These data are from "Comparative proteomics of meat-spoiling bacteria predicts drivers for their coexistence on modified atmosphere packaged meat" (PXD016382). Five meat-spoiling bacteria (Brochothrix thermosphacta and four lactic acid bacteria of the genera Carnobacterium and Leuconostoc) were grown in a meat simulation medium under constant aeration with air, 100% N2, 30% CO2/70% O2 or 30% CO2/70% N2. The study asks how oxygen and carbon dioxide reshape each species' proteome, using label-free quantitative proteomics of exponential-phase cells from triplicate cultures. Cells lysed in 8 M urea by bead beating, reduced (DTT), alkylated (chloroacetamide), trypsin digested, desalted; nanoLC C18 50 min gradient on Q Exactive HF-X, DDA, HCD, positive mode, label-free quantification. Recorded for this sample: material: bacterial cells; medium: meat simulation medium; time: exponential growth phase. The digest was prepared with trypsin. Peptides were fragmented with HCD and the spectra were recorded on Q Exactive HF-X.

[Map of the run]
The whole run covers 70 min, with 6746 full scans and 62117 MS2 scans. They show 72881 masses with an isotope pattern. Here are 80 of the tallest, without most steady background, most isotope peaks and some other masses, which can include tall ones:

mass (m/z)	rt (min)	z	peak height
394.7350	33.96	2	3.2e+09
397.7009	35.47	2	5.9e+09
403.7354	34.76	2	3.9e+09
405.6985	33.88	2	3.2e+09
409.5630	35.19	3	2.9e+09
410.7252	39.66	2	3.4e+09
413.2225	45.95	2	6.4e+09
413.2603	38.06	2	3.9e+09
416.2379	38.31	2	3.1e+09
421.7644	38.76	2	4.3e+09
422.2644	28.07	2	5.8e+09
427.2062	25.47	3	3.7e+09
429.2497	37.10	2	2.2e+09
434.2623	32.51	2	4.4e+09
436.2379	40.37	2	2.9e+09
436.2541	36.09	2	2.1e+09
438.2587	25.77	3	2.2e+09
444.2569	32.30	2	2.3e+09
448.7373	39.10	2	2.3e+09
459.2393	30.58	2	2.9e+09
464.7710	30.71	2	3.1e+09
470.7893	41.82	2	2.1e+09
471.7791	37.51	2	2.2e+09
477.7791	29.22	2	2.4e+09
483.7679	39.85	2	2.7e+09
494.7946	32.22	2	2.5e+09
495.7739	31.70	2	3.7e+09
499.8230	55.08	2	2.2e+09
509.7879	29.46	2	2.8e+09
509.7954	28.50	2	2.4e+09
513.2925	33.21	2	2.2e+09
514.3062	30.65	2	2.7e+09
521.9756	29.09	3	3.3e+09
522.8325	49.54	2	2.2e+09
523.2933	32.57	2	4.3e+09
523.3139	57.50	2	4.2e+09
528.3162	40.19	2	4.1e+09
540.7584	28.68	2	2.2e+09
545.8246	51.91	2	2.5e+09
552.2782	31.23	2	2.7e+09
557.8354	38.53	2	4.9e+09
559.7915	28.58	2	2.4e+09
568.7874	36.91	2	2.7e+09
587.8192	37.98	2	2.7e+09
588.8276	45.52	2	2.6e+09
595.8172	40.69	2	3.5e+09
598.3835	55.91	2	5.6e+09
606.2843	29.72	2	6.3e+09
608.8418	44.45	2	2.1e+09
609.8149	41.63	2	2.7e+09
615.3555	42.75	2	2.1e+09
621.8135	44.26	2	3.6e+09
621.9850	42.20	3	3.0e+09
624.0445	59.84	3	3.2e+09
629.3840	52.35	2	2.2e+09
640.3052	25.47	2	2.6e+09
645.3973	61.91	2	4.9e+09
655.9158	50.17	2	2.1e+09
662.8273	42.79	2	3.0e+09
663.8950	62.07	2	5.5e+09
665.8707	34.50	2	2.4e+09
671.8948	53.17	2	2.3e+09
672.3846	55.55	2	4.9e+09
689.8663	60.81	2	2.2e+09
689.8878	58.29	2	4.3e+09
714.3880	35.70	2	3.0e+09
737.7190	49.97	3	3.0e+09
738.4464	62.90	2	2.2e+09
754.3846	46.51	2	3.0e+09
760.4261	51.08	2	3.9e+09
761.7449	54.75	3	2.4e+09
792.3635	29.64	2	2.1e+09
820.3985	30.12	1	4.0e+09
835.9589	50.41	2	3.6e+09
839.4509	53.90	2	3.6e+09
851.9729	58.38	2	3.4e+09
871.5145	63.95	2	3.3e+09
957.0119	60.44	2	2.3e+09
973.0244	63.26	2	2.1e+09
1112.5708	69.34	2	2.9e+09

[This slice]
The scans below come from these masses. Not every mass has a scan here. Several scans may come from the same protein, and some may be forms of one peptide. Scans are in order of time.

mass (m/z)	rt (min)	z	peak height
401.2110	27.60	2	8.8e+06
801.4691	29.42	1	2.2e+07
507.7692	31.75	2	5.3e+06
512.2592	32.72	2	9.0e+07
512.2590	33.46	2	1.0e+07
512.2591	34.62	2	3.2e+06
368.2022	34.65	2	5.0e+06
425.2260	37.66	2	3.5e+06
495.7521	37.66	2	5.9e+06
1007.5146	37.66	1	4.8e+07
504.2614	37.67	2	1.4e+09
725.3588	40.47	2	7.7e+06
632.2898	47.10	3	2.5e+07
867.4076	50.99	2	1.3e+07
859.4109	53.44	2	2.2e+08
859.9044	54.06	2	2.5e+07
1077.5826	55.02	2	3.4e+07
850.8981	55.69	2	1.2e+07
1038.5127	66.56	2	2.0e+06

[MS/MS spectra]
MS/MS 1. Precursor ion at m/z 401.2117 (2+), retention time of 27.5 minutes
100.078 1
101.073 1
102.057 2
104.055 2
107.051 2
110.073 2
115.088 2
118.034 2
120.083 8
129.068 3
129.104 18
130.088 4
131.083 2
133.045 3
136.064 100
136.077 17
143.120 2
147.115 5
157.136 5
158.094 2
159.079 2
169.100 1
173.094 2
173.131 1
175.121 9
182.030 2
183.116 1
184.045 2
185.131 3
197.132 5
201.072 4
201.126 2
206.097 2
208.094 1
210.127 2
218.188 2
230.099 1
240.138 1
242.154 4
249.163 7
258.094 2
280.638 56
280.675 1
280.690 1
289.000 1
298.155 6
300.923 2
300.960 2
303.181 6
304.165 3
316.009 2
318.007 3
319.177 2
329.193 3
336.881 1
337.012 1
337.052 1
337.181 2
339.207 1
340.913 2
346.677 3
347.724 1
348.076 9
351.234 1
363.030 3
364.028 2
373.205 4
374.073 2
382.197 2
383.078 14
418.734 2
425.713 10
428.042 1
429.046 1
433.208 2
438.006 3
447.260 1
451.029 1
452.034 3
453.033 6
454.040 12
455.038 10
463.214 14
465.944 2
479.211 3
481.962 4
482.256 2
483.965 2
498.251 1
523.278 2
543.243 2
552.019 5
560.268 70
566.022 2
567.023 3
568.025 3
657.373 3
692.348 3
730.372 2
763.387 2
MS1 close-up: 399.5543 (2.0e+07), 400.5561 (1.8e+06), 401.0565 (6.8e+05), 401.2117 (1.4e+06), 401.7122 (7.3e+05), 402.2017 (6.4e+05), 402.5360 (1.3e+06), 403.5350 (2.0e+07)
Putative IDs: {"AGLPC[Carbamidomethyl]GAR": "99%"}
From: Glycerol dehydrogenase (gldA, A0A2R8A444)
Assigned peaks: y5 (560.268); y5++ (280.638); y4 (463.214); y1 (175.121); y3 (303.181); b3 (242.154); b2 (129.068); immonium C(cam) (133.045); y5-NH3 (543.243); y6++ (337.181); y7 (730.372); y1-NH3 (158.094); a2 (101.073); b4 (339.207)

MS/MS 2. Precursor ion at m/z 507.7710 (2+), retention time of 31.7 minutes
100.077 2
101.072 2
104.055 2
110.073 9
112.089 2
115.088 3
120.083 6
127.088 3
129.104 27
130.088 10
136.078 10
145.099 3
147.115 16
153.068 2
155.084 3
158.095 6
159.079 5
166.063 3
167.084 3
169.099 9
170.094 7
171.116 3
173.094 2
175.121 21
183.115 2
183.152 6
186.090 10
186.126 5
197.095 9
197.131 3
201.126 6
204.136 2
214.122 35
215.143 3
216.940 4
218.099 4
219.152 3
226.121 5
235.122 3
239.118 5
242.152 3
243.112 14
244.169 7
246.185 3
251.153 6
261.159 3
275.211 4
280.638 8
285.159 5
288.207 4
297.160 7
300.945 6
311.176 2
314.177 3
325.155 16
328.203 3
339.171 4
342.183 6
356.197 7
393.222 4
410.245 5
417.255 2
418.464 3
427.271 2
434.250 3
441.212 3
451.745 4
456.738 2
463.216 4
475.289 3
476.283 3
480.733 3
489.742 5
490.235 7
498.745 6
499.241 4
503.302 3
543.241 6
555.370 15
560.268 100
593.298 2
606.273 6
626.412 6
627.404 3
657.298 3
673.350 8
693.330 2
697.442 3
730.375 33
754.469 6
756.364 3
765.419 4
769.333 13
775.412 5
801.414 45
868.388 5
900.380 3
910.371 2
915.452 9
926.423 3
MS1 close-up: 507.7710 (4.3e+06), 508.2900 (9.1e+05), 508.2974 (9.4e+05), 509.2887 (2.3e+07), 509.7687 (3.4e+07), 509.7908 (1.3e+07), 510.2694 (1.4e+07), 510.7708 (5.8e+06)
Relative to scan 1, the neutral mass is about 213.12 Da heavier. Recurring here: that scan's y1, y4, y5, y5++ and y7. Shifted by that mass: that scan's b2 to 342.183 (b4 here).
Putative IDs: {"VNAGLPC[Carbamidomethyl]GAR": "99%"}
From: Glycerol dehydrogenase (gldA, A0A2R8A444)
Assigned peaks: y5 (560.268); y8 (801.414); b2 (214.122); y7 (730.375); y1 (175.121); b4-NH3 (325.155); NAG internal (243.112); NA internal (186.090); y9 (915.452); b2-NH3 (197.095); y5++ (280.638); y6 (673.350); NAGL internal (356.197); b4 (342.183); y1-NH3 (158.095); y5-NH3 (543.241); a2 (186.126); b3 (285.159); y4 (463.216); AGL internal (242.152); GL internal (171.116); immonium R-NH3 (112.089)

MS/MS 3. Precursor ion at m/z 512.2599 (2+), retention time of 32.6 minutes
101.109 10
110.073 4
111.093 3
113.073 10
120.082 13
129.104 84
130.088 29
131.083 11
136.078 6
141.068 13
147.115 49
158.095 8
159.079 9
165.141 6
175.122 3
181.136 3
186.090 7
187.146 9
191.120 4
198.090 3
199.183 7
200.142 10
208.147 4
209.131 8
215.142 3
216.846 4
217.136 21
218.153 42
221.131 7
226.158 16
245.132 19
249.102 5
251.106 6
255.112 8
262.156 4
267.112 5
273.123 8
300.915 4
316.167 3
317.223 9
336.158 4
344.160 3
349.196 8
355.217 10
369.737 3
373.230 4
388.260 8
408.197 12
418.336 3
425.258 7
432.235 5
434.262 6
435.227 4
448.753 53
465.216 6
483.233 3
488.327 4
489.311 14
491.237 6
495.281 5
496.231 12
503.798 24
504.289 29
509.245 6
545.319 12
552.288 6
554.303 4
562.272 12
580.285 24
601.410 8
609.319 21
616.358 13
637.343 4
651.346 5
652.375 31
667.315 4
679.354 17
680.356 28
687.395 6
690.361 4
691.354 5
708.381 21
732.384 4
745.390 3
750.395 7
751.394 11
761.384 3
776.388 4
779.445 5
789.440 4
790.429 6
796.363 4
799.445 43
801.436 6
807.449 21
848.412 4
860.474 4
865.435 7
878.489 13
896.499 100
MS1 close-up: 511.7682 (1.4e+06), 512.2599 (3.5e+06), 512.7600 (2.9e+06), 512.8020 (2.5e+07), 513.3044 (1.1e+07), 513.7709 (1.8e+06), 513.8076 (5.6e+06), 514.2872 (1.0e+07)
Putative IDs: {"GTNAALM[Oxidation]MAK": "95%"}
From: Glycerol dehydrogenase (gldA, A0A2R8A444)
Assigned peaks: y1-H2O (129.104); y1 (147.115); y2 (218.153); y1-NH3 (130.088); y6 (680.356); y5 (609.319); y6-CH4SO (616.358); b2-H2O (141.068); y5-CH4SO (545.319); y4 (496.231); y7 (751.394); a2 (131.083); immonium K (101.109); y2-H2O (200.142); b2 (159.079); y3 (349.196); b3 (273.123); b3-H2O (255.112); y8 (865.435); y7-CH4SO (687.395); y8-CH4SO (801.436); y4-CH4SO (432.235); y8-NH3 (848.412); a4 (316.167); b4 (344.160)
Likely interfering peptide: KPFYTAVAK (2+), giving b2 (226.158); y3 (317.223); b3 (373.230); y4 (388.260); y5 (489.311); b5 (637.343); y6 (652.375); b6 (708.381); y7 (799.445); b7 (807.449); b8 (878.489); y8 (896.499)

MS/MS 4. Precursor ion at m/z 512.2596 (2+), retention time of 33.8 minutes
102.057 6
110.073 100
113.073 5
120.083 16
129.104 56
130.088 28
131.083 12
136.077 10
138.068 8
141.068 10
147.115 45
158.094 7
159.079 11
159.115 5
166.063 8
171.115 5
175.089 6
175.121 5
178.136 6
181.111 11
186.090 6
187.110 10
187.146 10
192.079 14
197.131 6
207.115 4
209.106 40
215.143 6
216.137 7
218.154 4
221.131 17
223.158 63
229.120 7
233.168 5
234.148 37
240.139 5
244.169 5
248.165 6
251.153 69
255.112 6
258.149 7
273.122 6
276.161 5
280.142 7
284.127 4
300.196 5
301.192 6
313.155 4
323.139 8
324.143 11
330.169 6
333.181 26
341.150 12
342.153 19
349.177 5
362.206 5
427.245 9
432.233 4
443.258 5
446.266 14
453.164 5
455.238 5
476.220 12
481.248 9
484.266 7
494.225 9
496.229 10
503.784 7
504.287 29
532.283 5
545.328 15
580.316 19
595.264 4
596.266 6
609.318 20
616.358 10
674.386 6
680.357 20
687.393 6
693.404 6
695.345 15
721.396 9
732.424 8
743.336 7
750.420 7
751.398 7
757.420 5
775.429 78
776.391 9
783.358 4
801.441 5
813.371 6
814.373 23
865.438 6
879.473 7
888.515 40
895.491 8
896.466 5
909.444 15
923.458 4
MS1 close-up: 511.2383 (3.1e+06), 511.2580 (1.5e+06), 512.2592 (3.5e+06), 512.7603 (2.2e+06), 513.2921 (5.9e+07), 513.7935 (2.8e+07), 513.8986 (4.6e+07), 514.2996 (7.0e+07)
Putative IDs: {"GTNAALM[Oxidation]MAK": "45%", "GTNAALMM[Oxidation]AK": "45%"}
From: Glycerol dehydrogenase (gldA, A0A2R8A444)
Assigned peaks for the first candidate: y1-H2O (129.104); y1 (147.115); y1-NH3 (130.088); y6 (680.357); y5 (609.318); a2 (131.083); b2 (159.079); y6-CH4SO (616.358); y4 (496.229); b2-H2O (141.068); y7 (751.398); y8 (865.438); b3 (273.122); b3-H2O (255.112); y7-CH4SO (687.393); y8-CH4SO (801.441); y4-CH4SO (432.233); y2 (218.154)

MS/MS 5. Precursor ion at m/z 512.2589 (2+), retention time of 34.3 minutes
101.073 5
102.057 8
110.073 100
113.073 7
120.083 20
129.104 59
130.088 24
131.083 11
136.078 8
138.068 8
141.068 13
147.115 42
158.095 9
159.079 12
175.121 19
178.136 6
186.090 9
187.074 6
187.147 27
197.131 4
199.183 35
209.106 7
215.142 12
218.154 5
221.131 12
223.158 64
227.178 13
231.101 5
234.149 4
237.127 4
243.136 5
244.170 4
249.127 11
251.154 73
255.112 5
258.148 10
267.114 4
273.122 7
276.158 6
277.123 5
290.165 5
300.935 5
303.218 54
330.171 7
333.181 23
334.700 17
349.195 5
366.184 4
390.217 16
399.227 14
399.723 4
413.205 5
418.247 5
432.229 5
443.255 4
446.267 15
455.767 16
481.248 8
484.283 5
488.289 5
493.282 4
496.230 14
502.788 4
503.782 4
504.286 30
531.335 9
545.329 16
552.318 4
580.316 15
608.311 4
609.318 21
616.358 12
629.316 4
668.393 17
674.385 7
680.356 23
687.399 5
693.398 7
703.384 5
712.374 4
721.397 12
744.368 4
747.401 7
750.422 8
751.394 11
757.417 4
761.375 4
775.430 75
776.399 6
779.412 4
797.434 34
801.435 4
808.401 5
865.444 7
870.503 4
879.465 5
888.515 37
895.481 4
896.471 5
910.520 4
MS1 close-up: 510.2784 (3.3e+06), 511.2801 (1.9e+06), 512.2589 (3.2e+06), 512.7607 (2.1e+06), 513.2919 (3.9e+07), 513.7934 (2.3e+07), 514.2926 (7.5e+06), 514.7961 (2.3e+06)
The same precursor as scan 3, but 2 min later. Shared peaks include that scan's y1, y2, y3, y4, y5, y6, y7 and y8.
Putative IDs: {"GTNAALM[Oxidation]MAK": "85%"}
From: Glycerol dehydrogenase (gldA, A0A2R8A444)
Assigned peaks: y1-H2O (129.104); y1 (147.115); y1-NH3 (130.088); y6 (680.356); y5 (609.318); y4 (496.230); b2-H2O (141.068); y6-CH4SO (616.358); b2 (159.079); y7 (751.394); a2 (131.083); b3 (273.122); y8 (865.444); b3-H2O (255.112); y2 (218.154); y3 (349.195); y7-CH4SO (687.399); y8-CH4SO (801.435)

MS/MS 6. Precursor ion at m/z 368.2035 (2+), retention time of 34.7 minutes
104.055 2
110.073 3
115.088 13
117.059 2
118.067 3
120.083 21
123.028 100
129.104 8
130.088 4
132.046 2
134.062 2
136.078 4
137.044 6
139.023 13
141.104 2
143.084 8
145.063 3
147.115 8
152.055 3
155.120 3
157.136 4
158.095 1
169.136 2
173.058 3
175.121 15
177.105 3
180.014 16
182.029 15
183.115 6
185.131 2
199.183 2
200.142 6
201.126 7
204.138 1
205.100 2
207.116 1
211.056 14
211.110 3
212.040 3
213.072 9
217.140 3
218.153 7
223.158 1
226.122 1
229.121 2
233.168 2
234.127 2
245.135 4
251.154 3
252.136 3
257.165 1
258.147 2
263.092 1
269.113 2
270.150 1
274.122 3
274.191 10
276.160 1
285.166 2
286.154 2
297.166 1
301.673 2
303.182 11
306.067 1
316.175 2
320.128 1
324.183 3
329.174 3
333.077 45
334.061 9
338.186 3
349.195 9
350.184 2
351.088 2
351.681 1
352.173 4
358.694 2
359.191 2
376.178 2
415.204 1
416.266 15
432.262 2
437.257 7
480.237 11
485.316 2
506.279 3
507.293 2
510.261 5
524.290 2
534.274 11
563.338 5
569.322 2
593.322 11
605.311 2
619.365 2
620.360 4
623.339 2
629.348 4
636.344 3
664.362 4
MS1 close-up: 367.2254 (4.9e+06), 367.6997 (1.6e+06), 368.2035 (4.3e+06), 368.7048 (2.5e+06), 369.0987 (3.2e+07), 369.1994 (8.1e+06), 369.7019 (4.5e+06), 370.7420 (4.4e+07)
Against scan 5, the neutral mass is about 288.11 Da lighter. Shared peaks include scan 5's y1, y2 and y3.
Putative IDs: {"AALMMAK": "90%"}
From: Glycerol dehydrogenase (gldA, A0A2R8A444)
Assigned peaks: a2 (115.088); y4 (480.237); y5 (593.322); y3 (349.195); y1 (147.115); y1-H2O (129.104); b2 (143.084); y2 (218.153); y2-NH3 (201.126); y2-H2O (200.142); y6 (664.362); y1-NH3 (130.088); immonium M (104.055); y5++ (297.166)

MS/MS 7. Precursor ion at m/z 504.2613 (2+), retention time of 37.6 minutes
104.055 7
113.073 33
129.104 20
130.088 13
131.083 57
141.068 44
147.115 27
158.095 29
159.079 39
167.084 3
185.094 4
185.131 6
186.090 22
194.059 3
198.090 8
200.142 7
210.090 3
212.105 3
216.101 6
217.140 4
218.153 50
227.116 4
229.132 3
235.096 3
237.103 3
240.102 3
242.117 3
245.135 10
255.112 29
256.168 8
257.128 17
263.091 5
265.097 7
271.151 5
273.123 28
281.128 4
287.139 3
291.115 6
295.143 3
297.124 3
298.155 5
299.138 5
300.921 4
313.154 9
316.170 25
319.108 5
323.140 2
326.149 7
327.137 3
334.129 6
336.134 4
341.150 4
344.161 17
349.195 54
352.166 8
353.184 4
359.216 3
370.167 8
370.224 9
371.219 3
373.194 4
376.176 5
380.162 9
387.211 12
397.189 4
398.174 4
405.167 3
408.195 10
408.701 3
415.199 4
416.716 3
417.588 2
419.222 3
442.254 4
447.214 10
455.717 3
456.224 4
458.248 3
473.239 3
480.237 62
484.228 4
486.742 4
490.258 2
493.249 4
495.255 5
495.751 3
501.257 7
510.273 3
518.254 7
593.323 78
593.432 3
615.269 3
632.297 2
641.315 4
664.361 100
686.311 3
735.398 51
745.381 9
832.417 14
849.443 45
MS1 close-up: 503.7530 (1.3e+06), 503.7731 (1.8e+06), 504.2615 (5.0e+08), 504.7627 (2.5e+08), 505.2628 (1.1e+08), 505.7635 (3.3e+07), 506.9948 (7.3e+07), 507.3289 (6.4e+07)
Against scan 5, this peptide measures about 16.00 Da lighter. The peaks in common include scan 5's b2, b3, y1, y2 and y3. Shifted by that mass: scan 5's y4 to 480.237, y5 to 593.323, y6 to 664.361, y7 to 735.398, y8 to 849.443.
Putative IDs: {"GTNAALMMAK": "99%"}
From: Glycerol dehydrogenase (gldA, A0A2R8A444)
Assigned peaks: y6 (664.361); y5 (593.323); y4 (480.237); a2 (131.083); y3 (349.195); y7 (735.398); y2 (218.153); y8 (849.443); b2-H2O (141.068); b2 (159.079); b3-H2O (255.112); NA-CO internal (158.095); b3 (273.123); y1 (147.115); ALM internal (316.170); NA internal (186.090); y1-H2O (129.104); NAA internal (257.128); b4 (344.161); y8-NH3 (832.417); y1-NH3 (130.088); AALM internal (387.211); LM internal (245.135); ALMM internal (447.214); TN-H2O internal (198.090); AAL internal (256.168); y2-H2O (200.142); immonium M (104.055); b4-H2O (326.149); MMA internal (334.129); TN internal (216.101); AL internal (185.131); precursor-H2O++ (495.255); MM internal (263.091); LMM internal (376.176); b5 (415.199); b5-H2O (397.189); LM-CO internal (217.140); b5-NH3 (398.174); b7-H2O (641.315); TNA internal (287.139); y8-NH3++ (416.716); b6-H2O (510.273); MM-CO internal (235.096); b4-NH3 (327.137); precursor-NH3++ (495.751)

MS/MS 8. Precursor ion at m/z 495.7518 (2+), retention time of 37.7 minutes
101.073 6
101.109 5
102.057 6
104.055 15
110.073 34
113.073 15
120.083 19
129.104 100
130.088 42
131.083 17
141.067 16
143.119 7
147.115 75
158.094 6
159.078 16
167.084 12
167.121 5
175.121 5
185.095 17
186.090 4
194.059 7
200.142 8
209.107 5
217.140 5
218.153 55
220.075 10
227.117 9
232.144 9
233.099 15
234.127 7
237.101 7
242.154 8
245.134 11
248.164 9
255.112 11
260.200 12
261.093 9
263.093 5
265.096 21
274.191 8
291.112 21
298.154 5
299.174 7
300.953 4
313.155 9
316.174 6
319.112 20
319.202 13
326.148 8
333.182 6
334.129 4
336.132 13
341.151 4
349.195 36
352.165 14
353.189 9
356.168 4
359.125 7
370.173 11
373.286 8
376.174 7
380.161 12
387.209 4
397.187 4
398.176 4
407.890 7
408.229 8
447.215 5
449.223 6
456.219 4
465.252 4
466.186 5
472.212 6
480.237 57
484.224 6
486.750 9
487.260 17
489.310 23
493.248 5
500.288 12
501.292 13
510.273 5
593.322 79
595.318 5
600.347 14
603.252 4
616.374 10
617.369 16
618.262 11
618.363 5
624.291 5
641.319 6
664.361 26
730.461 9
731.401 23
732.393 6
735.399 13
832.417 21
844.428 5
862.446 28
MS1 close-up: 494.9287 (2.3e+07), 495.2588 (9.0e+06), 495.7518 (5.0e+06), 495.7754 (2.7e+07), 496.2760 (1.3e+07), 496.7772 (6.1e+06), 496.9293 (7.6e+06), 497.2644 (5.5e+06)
Against scan 7, this peptide measures about 17.02 Da lighter. Recurring here: that scan's b2, y1, y2, y3, y4, y5, y6 and y7. Shifted by that mass: that scan's b5 to 398.176, y8 to 832.417.
Putative IDs: {"GTN[Ammonia-loss]AALMMAK": "90%"}
From: Glycerol dehydrogenase (gldA, A0A2R8A444)
Assigned peaks: y1-H2O (129.104); y5 (593.322); y1 (147.115); y4 (480.237); y2 (218.153); y1-NH3 (130.088); y3 (349.195); y6 (664.361); y8 (832.417); a2 (131.083); b2 (159.078); b2-H2O (141.067); immonium M (104.055); y7 (735.399); b5-H2O (380.161); N[Ammonia-loss]AAL internal (353.189); y2-H2O (200.142); LMM internal (376.174); ALM internal (316.174); b7-H2O (624.291); b6-H2O (493.248); immonium K (101.109); ALMM internal (447.215); AALM internal (387.209); TN[Ammonia-loss]AA internal (341.151); b5 (398.176); MMA internal (334.129)

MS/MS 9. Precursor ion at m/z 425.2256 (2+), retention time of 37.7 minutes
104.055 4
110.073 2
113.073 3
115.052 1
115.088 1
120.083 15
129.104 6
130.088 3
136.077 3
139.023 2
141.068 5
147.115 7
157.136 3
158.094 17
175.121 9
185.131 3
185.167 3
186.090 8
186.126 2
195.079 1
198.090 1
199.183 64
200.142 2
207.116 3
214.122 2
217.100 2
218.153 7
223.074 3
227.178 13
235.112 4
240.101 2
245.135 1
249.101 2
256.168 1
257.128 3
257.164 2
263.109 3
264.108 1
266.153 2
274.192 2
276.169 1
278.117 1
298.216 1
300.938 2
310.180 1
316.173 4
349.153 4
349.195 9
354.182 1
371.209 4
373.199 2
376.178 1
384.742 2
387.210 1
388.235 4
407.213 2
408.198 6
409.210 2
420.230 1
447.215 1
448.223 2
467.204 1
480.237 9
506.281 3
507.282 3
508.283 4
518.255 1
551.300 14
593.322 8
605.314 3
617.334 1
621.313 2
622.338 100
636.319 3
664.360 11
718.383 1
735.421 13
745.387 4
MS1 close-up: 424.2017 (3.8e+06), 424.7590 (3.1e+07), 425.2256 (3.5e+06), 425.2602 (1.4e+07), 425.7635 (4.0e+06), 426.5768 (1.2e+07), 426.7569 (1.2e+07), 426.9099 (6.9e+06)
Compared with scan 6, the neutral mass is about 114.04 Da heavier. Shared peaks include scan 6's y1, y2, y3, y4, y5 and y6. Moved by the same mass: scan 6's b2 to 257.128 (b3 here).
Putative IDs: {"NAALMMAK": "99%"}
From: Glycerol dehydrogenase (gldA, A0A2R8A444)
Assigned peaks: a2 (158.094); y6 (664.360); y4 (480.237); y3 (349.195); b2 (186.090); y5 (593.322); y1 (147.115); y2 (218.153); y1-H2O (129.104); immonium M (104.055); y1-NH3 (130.088); b3 (257.128); b3-NH3 (240.101); y2-H2O (200.142)

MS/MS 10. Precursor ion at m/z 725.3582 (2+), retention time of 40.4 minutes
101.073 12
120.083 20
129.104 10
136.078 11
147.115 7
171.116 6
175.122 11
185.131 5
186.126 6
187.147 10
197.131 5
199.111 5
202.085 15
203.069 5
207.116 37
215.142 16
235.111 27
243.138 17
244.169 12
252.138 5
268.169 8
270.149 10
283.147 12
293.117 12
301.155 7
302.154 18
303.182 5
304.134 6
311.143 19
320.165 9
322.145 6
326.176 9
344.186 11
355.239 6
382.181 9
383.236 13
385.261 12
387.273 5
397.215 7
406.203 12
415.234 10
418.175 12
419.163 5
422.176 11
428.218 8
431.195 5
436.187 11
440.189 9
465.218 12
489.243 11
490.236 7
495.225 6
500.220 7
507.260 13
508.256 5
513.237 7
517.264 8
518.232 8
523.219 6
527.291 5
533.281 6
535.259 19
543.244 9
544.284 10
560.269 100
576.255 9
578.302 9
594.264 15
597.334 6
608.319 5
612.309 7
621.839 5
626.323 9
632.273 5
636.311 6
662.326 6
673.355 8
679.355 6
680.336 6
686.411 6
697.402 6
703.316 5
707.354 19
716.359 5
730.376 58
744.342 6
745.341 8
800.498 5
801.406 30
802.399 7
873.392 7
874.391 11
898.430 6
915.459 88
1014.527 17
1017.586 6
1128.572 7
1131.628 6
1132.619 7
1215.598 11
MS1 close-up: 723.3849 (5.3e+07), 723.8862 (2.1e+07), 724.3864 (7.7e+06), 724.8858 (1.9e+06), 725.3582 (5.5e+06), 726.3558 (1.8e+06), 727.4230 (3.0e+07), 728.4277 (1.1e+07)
Compared with scan 2, this peptide measures about 435.17 Da heavier. The peaks in common include scan 2's y1, y5, y6, y7, y8 and y9.
Putative IDs: {"SFSNVNAGLPC[Carbamidomethyl]GAR": "99%"}
From: Glycerol dehydrogenase (gldA, A0A2R8A444)
Assigned peaks: y5 (560.269); y9 (915.459); y7 (730.376); a2 (207.116); y8 (801.406); b2 (235.111); immonium F (120.083); b5 (535.259); y10 (1014.527); SN internal (202.085); a5 (507.260); SNV-H2O internal (283.147); b4-H2O (418.175); y1 (175.122); b4 (436.187); y12 (1215.598); y5-NH3 (543.244); y6 (673.355); b5-NH3 (518.232); GLP internal (268.169); SNV internal (301.155); y11 (1128.572); GL internal (171.116); y9-NH3 (898.430); b3 (322.145); b3-H2O (304.134); b4-NH3 (419.163); precursor-H2O++ (716.359); y3 (303.182); b7-NH3 (703.316); b6-NH3 (632.273)

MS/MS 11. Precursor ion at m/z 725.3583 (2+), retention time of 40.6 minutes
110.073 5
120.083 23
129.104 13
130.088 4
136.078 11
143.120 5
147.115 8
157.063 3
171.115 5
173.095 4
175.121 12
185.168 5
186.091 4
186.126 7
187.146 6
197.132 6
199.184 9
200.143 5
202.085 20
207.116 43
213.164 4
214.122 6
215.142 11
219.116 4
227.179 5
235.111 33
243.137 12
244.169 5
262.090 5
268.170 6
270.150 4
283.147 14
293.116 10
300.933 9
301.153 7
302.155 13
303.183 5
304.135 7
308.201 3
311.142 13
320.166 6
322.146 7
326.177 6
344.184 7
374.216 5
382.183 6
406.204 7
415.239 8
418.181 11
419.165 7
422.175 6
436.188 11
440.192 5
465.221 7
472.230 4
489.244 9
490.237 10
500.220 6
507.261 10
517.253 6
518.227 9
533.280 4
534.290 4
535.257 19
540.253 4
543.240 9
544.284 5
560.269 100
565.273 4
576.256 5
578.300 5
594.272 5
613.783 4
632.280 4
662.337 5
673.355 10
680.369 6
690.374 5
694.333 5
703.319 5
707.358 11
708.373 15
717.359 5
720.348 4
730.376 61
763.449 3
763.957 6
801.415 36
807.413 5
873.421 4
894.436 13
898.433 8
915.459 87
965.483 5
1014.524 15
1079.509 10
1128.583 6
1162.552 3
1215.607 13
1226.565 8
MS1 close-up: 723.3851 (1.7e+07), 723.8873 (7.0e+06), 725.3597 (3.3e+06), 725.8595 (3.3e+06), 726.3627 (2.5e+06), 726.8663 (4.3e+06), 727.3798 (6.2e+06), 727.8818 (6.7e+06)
The same precursor as scan 10 and at about the same time. Shared peaks include that scan's y5, y6, y7, y8, y9, y10, y11 and y12.
Putative IDs: {"SFSNVNAGLPC[Carbamidomethyl]GAR": "99%"}
From: Glycerol dehydrogenase (gldA, A0A2R8A444)
Assigned peaks: y5 (560.269); y9 (915.459); y7 (730.376); a2 (207.116); y8 (801.415); b2 (235.111); immonium F (120.083); SN internal (202.085); b5 (535.257); y10 (1014.524); y12 (1215.607); y1 (175.121); b4-H2O (418.181); b4 (436.188); a5 (507.261); y6 (673.355); b5-NH3 (518.227); y5-NH3 (543.240); y9-NH3 (898.433); SNV internal (301.153); b3-H2O (304.135); b3 (322.146); NV-CO internal (186.126); b4-NH3 (419.165); y11 (1128.583); NV internal (214.122); GLP internal (268.170); b7-NH3 (703.319); GL-CO internal (143.120); GL internal (171.115); y3 (303.183); NA internal (186.091); b6-NH3 (632.280); b9-NH3 (873.421)

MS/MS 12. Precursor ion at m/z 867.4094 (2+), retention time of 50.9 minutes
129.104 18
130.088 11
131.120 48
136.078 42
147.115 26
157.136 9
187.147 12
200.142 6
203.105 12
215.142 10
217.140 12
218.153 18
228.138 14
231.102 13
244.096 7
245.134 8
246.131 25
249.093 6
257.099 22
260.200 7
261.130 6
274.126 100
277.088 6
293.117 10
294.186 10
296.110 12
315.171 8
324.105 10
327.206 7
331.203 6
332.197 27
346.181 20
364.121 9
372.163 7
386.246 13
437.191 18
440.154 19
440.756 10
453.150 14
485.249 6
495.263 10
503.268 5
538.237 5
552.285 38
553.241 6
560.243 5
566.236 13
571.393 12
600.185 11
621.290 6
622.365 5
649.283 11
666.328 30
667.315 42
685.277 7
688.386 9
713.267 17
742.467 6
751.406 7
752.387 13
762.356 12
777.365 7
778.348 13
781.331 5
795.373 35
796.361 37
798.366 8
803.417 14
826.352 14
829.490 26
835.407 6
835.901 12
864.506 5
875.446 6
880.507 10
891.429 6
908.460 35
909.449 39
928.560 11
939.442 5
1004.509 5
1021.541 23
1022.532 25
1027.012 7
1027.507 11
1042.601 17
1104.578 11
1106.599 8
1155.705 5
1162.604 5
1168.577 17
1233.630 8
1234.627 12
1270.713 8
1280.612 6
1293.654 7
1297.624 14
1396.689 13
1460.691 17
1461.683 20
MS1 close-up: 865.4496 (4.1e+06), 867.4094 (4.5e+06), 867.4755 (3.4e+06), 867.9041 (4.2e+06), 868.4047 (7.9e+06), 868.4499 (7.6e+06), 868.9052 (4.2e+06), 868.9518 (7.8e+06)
Putative IDs: {"LC[Carbamidomethyl]YEM[Oxidation]LLENGYNAK": "99%"}
From: Glycerol dehydrogenase (gldA, A0A2R8A444)
Assigned peaks: b2 (274.126); immonium Y (136.078); y5 (552.285); y8 (908.460); y7 (795.373); y6 (666.328); y3 (332.197); y1 (147.115); a2 (246.131); y9 (1021.541); y12 iso1 (1461.683); YEM[Oxidation] internal (440.154); b3 (437.191); y2 (218.153); y1-H2O (129.104); y12 (1460.691); y10 (1168.577); b5 (713.267); b6 (826.352); y11 (1297.624); C[Carbamidomethyl]YE internal (453.150); y12-CH4SO (1396.689); y7-NH3 (778.348); b4 (566.236); C[Carbamidomethyl]Y-CO internal (296.110); b6-CH4SO (762.356); y11-CH4SO iso1 (1234.627); precursor-CH4SO++ iso1 (835.901); C[Carbamidomethyl]YEM[Oxidation] internal (600.185); y10-CH4SO (1104.578); y1-NH3 (130.088); C[Carbamidomethyl]Y internal (324.105); y4 (495.263); YE internal (293.117); y3-NH3 (315.171); y11-CH4SO (1233.630); a6 (798.366); y7-H2O (777.365); EN internal (244.096); a5 (685.277); EM[Oxidation] internal (277.088); precursor-CH4SO++ (835.407); b7-CH4SO (875.446); EM[Oxidation]-CO internal (249.093); M[Oxidation]L internal (261.130); YEM[Oxidation]L internal (553.241); y8-NH3 (891.429); y2-H2O (200.142); b7 (939.442); a4 (538.237); y9-NH3 (1004.509)

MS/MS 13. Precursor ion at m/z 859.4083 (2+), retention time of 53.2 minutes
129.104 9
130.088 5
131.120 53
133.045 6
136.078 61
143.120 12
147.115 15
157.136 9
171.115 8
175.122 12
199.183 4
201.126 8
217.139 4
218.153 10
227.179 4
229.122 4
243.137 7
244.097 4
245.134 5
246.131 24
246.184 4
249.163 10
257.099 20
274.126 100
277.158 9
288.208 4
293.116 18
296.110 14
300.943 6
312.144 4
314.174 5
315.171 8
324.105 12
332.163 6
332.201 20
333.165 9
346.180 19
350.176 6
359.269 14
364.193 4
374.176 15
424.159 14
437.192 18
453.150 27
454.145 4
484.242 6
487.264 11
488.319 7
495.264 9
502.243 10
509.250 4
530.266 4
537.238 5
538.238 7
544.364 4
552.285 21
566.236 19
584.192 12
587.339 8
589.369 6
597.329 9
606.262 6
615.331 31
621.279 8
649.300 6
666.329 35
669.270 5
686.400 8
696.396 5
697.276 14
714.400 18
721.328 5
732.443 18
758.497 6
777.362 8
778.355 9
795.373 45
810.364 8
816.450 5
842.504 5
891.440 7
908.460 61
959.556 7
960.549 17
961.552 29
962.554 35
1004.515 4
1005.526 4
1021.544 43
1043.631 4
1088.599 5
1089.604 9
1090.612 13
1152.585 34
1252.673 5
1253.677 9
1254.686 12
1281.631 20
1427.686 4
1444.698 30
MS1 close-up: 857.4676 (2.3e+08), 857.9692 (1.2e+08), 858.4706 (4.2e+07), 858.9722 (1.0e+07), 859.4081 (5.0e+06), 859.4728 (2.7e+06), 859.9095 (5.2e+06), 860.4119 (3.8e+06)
Compared with scan 12, this peptide measures about 16.00 Da lighter. The peaks in common include that scan's y2, y3, y4, y5, y6, y7, y8 and y9. Shifted by that mass: scan 12's b5 to 697.276, b6 to 810.364, y10 to 1152.585, y11 to 1281.631, y12 to 1444.698.
Putative IDs: {"LC[Carbamidomethyl]YEMLLENGYNAK": "99%"}
From: Glycerol dehydrogenase (gldA, A0A2R8A444)
Assigned peaks: b2 (274.126); y8 (908.460); immonium Y (136.078); y7 (795.373); y9 (1021.544); y6 (666.329); y10 (1152.585); y12 (1444.698); C[Carbamidomethyl]YE internal (453.150); a2 (246.131); y5 (552.285); y11 (1281.631); y3 (332.201); b4 (566.236); b3 (437.192); YE internal (293.116); y1 (147.115); YEM internal (424.159); b5 (697.276); C[Carbamidomethyl]Y-CO internal (296.110); C[Carbamidomethyl]YEM internal (584.192); C[Carbamidomethyl]Y internal (324.105); EMLL internal (487.264); y2 (218.153); y1-H2O (129.104); y4 (495.264); y3-NH3 (315.171); b6 (810.364); y7-H2O (777.362); y2-NH3 (201.126); a4 (538.238); y8-NH3 (891.440); LE internal (243.137); y6-NH3 (649.300); immonium C(cam) (133.045); y1-NH3 (130.088); ML internal (245.134); ML-CO internal (217.139); EN internal (244.097); LL internal (227.179); LL-CO internal (199.183); y9-NH3 iso1 (1005.526); y9-NH3 (1004.515)

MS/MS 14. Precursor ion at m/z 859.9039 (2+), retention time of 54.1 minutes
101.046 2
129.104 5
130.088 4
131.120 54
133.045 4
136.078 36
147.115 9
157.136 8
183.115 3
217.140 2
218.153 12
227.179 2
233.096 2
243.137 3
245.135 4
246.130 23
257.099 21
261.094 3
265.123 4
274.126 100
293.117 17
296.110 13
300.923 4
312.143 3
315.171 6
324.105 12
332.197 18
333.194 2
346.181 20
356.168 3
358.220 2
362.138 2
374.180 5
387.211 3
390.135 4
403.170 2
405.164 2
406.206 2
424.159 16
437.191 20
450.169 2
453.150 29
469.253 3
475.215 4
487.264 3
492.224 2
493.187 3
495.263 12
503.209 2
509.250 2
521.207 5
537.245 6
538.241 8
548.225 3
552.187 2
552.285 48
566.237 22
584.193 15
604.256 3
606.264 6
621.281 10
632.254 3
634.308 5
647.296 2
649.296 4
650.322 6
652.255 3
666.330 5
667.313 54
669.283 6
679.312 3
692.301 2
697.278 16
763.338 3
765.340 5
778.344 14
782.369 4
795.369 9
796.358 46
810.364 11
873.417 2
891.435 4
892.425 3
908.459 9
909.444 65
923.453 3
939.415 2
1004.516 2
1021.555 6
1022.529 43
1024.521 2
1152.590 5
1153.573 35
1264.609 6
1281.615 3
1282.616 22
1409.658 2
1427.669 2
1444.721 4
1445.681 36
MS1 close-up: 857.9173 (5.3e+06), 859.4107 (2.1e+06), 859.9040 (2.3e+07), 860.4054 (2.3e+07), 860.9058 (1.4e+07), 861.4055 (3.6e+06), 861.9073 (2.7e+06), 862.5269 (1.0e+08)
Against scan 13, the neutral mass is about 0.99 Da heavier. Recurring here: that scan's b4, b5, b6, y1, y2, y3, y4 and y5. Moved by the same mass: scan 13's y6 to 667.313, y7 to 796.358, y8 to 909.444, y9 to 1022.529, y10 to 1153.573.
Putative IDs: {"LC[Carbamidomethyl]YEMLLEN[Deamidated]GYNAK": "99%"}
From: Glycerol dehydrogenase (gldA, A0A2R8A444)
Assigned peaks: b2 (274.126); y8 (909.444); y6 (667.313); y5 (552.285); y7 (796.358); y9 (1022.529); immonium Y (136.078); y12 (1445.681); y10 (1153.573); C[Carbamidomethyl]YE internal (453.150); a2 (246.130); b4 (566.237); y11 (1282.616); b3 (437.191); y3 (332.197); YE internal (293.117); b5 (697.278); YEM internal (424.159); C[Carbamidomethyl]YEM internal (584.193); y7-H2O (778.344); C[Carbamidomethyl]Y-CO internal (296.110); C[Carbamidomethyl]Y internal (324.105); y2 (218.153); y4 (495.263); b6 (810.364); y1 (147.115); a4 (538.241); a5 (669.283); YEML internal (537.245); y3-NH3 (315.171); y11-H2O (1264.609); EML internal (374.180); y1-H2O (129.104); immonium C(cam) (133.045); a6 (782.369); y8-H2O (891.435); YE-CO internal (265.123); y1-NH3 (130.088); ML internal (245.135); y8-NH3 (892.425); EMLL internal (487.264); b7 (923.453); b4-H2O (548.225); LE internal (243.137); EM internal (261.094); EML-H2O internal (356.168); EM-CO internal (233.096); y12-H2O (1427.669); MLL internal (358.220); LL internal (227.179); ML-CO internal (217.140); N[Deamidated]GYN internal (450.169); y9-H2O (1004.516)

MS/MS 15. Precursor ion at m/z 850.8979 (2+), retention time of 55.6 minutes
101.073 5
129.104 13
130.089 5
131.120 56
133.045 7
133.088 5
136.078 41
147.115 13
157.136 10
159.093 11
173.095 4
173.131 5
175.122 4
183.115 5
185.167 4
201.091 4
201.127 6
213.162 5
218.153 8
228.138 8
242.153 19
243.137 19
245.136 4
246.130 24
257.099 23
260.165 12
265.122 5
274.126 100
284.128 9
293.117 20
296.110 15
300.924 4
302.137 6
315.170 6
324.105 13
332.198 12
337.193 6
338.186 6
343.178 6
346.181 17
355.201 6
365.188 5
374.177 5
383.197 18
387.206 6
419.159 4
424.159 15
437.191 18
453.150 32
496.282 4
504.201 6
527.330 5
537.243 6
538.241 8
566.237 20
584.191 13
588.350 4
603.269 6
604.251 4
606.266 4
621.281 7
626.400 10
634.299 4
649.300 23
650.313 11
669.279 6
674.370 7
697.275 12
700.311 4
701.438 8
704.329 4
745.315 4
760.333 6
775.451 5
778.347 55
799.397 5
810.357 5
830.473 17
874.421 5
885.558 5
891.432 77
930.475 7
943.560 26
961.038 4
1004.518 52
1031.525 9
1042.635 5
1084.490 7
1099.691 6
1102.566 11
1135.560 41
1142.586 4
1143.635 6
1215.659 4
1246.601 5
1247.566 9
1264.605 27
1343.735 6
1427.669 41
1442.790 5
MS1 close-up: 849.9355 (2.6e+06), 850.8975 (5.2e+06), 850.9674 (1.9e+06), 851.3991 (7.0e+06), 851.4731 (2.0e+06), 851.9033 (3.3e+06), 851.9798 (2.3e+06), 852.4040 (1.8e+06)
Compared with scan 13, the neutral mass is about 17.02 Da lighter. Recurring here: that scan's b2, b3, b4, b5, b6, y1, y2 and y3. Shifted by that mass: scan 13's y6 to 649.300, y7 to 778.347, y8 to 891.432, y9 to 1004.518, y10 to 1135.560.
Putative IDs: {"LC[Carbamidomethyl]YEMLLEN[Ammonia-loss]GYNAK": "70%"}
From: Glycerol dehydrogenase (gldA, A0A2R8A444), if the peptide is right
Assigned peaks: b2 (274.126); y8 (891.432); y7 (778.347); y9 (1004.518); y12 (1427.669); immonium Y (136.078); y10 (1135.560); C[Carbamidomethyl]YE internal (453.150); y11 (1264.605); a2 (246.130); y6 (649.300); b4 (566.237); YE internal (293.117); LE internal (243.137); b3 (437.191); YEM internal (424.159); C[Carbamidomethyl]Y-CO internal (296.110); y1 (147.115); C[Carbamidomethyl]Y internal (324.105); C[Carbamidomethyl]YEM internal (584.191); y1-H2O (129.104); y3 (332.198); b5 (697.275); y2 (218.153); a4 (538.241); immonium C(cam) (133.045); y2-NH3 (201.127); y7-H2O (760.333); y3-NH3 (315.170); YEML internal (537.243); a5 (669.279); b6 (810.357); YE-CO internal (265.122); EML internal (374.177); y11-H2O (1246.601); y1-NH3 (130.089); ML internal (245.136)

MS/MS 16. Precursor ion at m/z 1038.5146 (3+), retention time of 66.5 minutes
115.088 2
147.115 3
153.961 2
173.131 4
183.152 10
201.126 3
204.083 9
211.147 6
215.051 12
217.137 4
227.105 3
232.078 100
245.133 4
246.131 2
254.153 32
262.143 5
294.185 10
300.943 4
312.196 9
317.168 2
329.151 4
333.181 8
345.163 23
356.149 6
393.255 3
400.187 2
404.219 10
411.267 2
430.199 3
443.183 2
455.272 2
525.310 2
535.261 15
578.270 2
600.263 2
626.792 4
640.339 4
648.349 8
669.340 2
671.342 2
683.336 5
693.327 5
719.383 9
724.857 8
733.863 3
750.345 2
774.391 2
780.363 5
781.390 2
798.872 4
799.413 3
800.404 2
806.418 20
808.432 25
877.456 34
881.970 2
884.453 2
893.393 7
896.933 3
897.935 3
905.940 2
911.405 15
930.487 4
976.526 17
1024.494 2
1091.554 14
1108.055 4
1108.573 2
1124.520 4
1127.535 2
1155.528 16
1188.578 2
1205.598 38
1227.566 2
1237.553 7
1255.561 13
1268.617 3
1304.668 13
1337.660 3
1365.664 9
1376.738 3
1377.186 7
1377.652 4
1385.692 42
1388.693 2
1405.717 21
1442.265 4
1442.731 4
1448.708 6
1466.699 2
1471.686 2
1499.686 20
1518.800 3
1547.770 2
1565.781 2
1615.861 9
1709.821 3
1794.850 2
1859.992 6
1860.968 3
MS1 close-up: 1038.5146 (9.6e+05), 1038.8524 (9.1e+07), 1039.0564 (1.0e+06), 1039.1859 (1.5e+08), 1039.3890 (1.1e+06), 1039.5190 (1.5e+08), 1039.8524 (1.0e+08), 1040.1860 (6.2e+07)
Putative IDs: no reliable match

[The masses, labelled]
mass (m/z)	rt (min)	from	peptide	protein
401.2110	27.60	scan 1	AGLPC[Carbamidomethyl]GAR	gldA
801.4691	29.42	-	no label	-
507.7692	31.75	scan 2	VNAGLPC[Carbamidomethyl]GAR	gldA
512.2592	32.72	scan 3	GTNAALM[Oxidation]MAK	gldA
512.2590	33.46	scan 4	GTNAALM[Oxidation]MAK (site uncertain)	gldA
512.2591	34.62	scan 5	GTNAALM[Oxidation]MAK	gldA
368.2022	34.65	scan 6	AALMMAK	gldA
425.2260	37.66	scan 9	NAALMMAK	gldA
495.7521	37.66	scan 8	GTN[Ammonia-loss]AALMMAK	gldA
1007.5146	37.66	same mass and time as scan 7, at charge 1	GTNAALMMAK	gldA
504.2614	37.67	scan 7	GTNAALMMAK	gldA
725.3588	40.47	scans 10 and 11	SFSNVNAGLPC[Carbamidomethyl]GAR	gldA
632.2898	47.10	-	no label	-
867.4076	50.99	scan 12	LC[Carbamidomethyl]YEM[Oxidation]LLENGYNAK	gldA
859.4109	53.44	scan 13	LC[Carbamidomethyl]YEMLLENGYNAK	gldA
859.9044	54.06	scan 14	LC[Carbamidomethyl]YEMLLEN[Deamidated]GYNAK	gldA
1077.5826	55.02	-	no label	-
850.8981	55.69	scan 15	LC[Carbamidomethyl]YEMLLEN[Ammonia-loss]GYNAK (uncertain)	gldA, if the peptide is right
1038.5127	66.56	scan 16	no label	-

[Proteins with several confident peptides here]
- Scans 1, 2, 3, 4, 5, 6, 7, 8, 9, 10, 11, 12, 13 and 14: 7 peptides of Glycerol dehydrogenase (gldA, A0A2R8A444). These scans cover residues 183-196 and 205-228 of its 376 residues. Scan 15 may belong here too.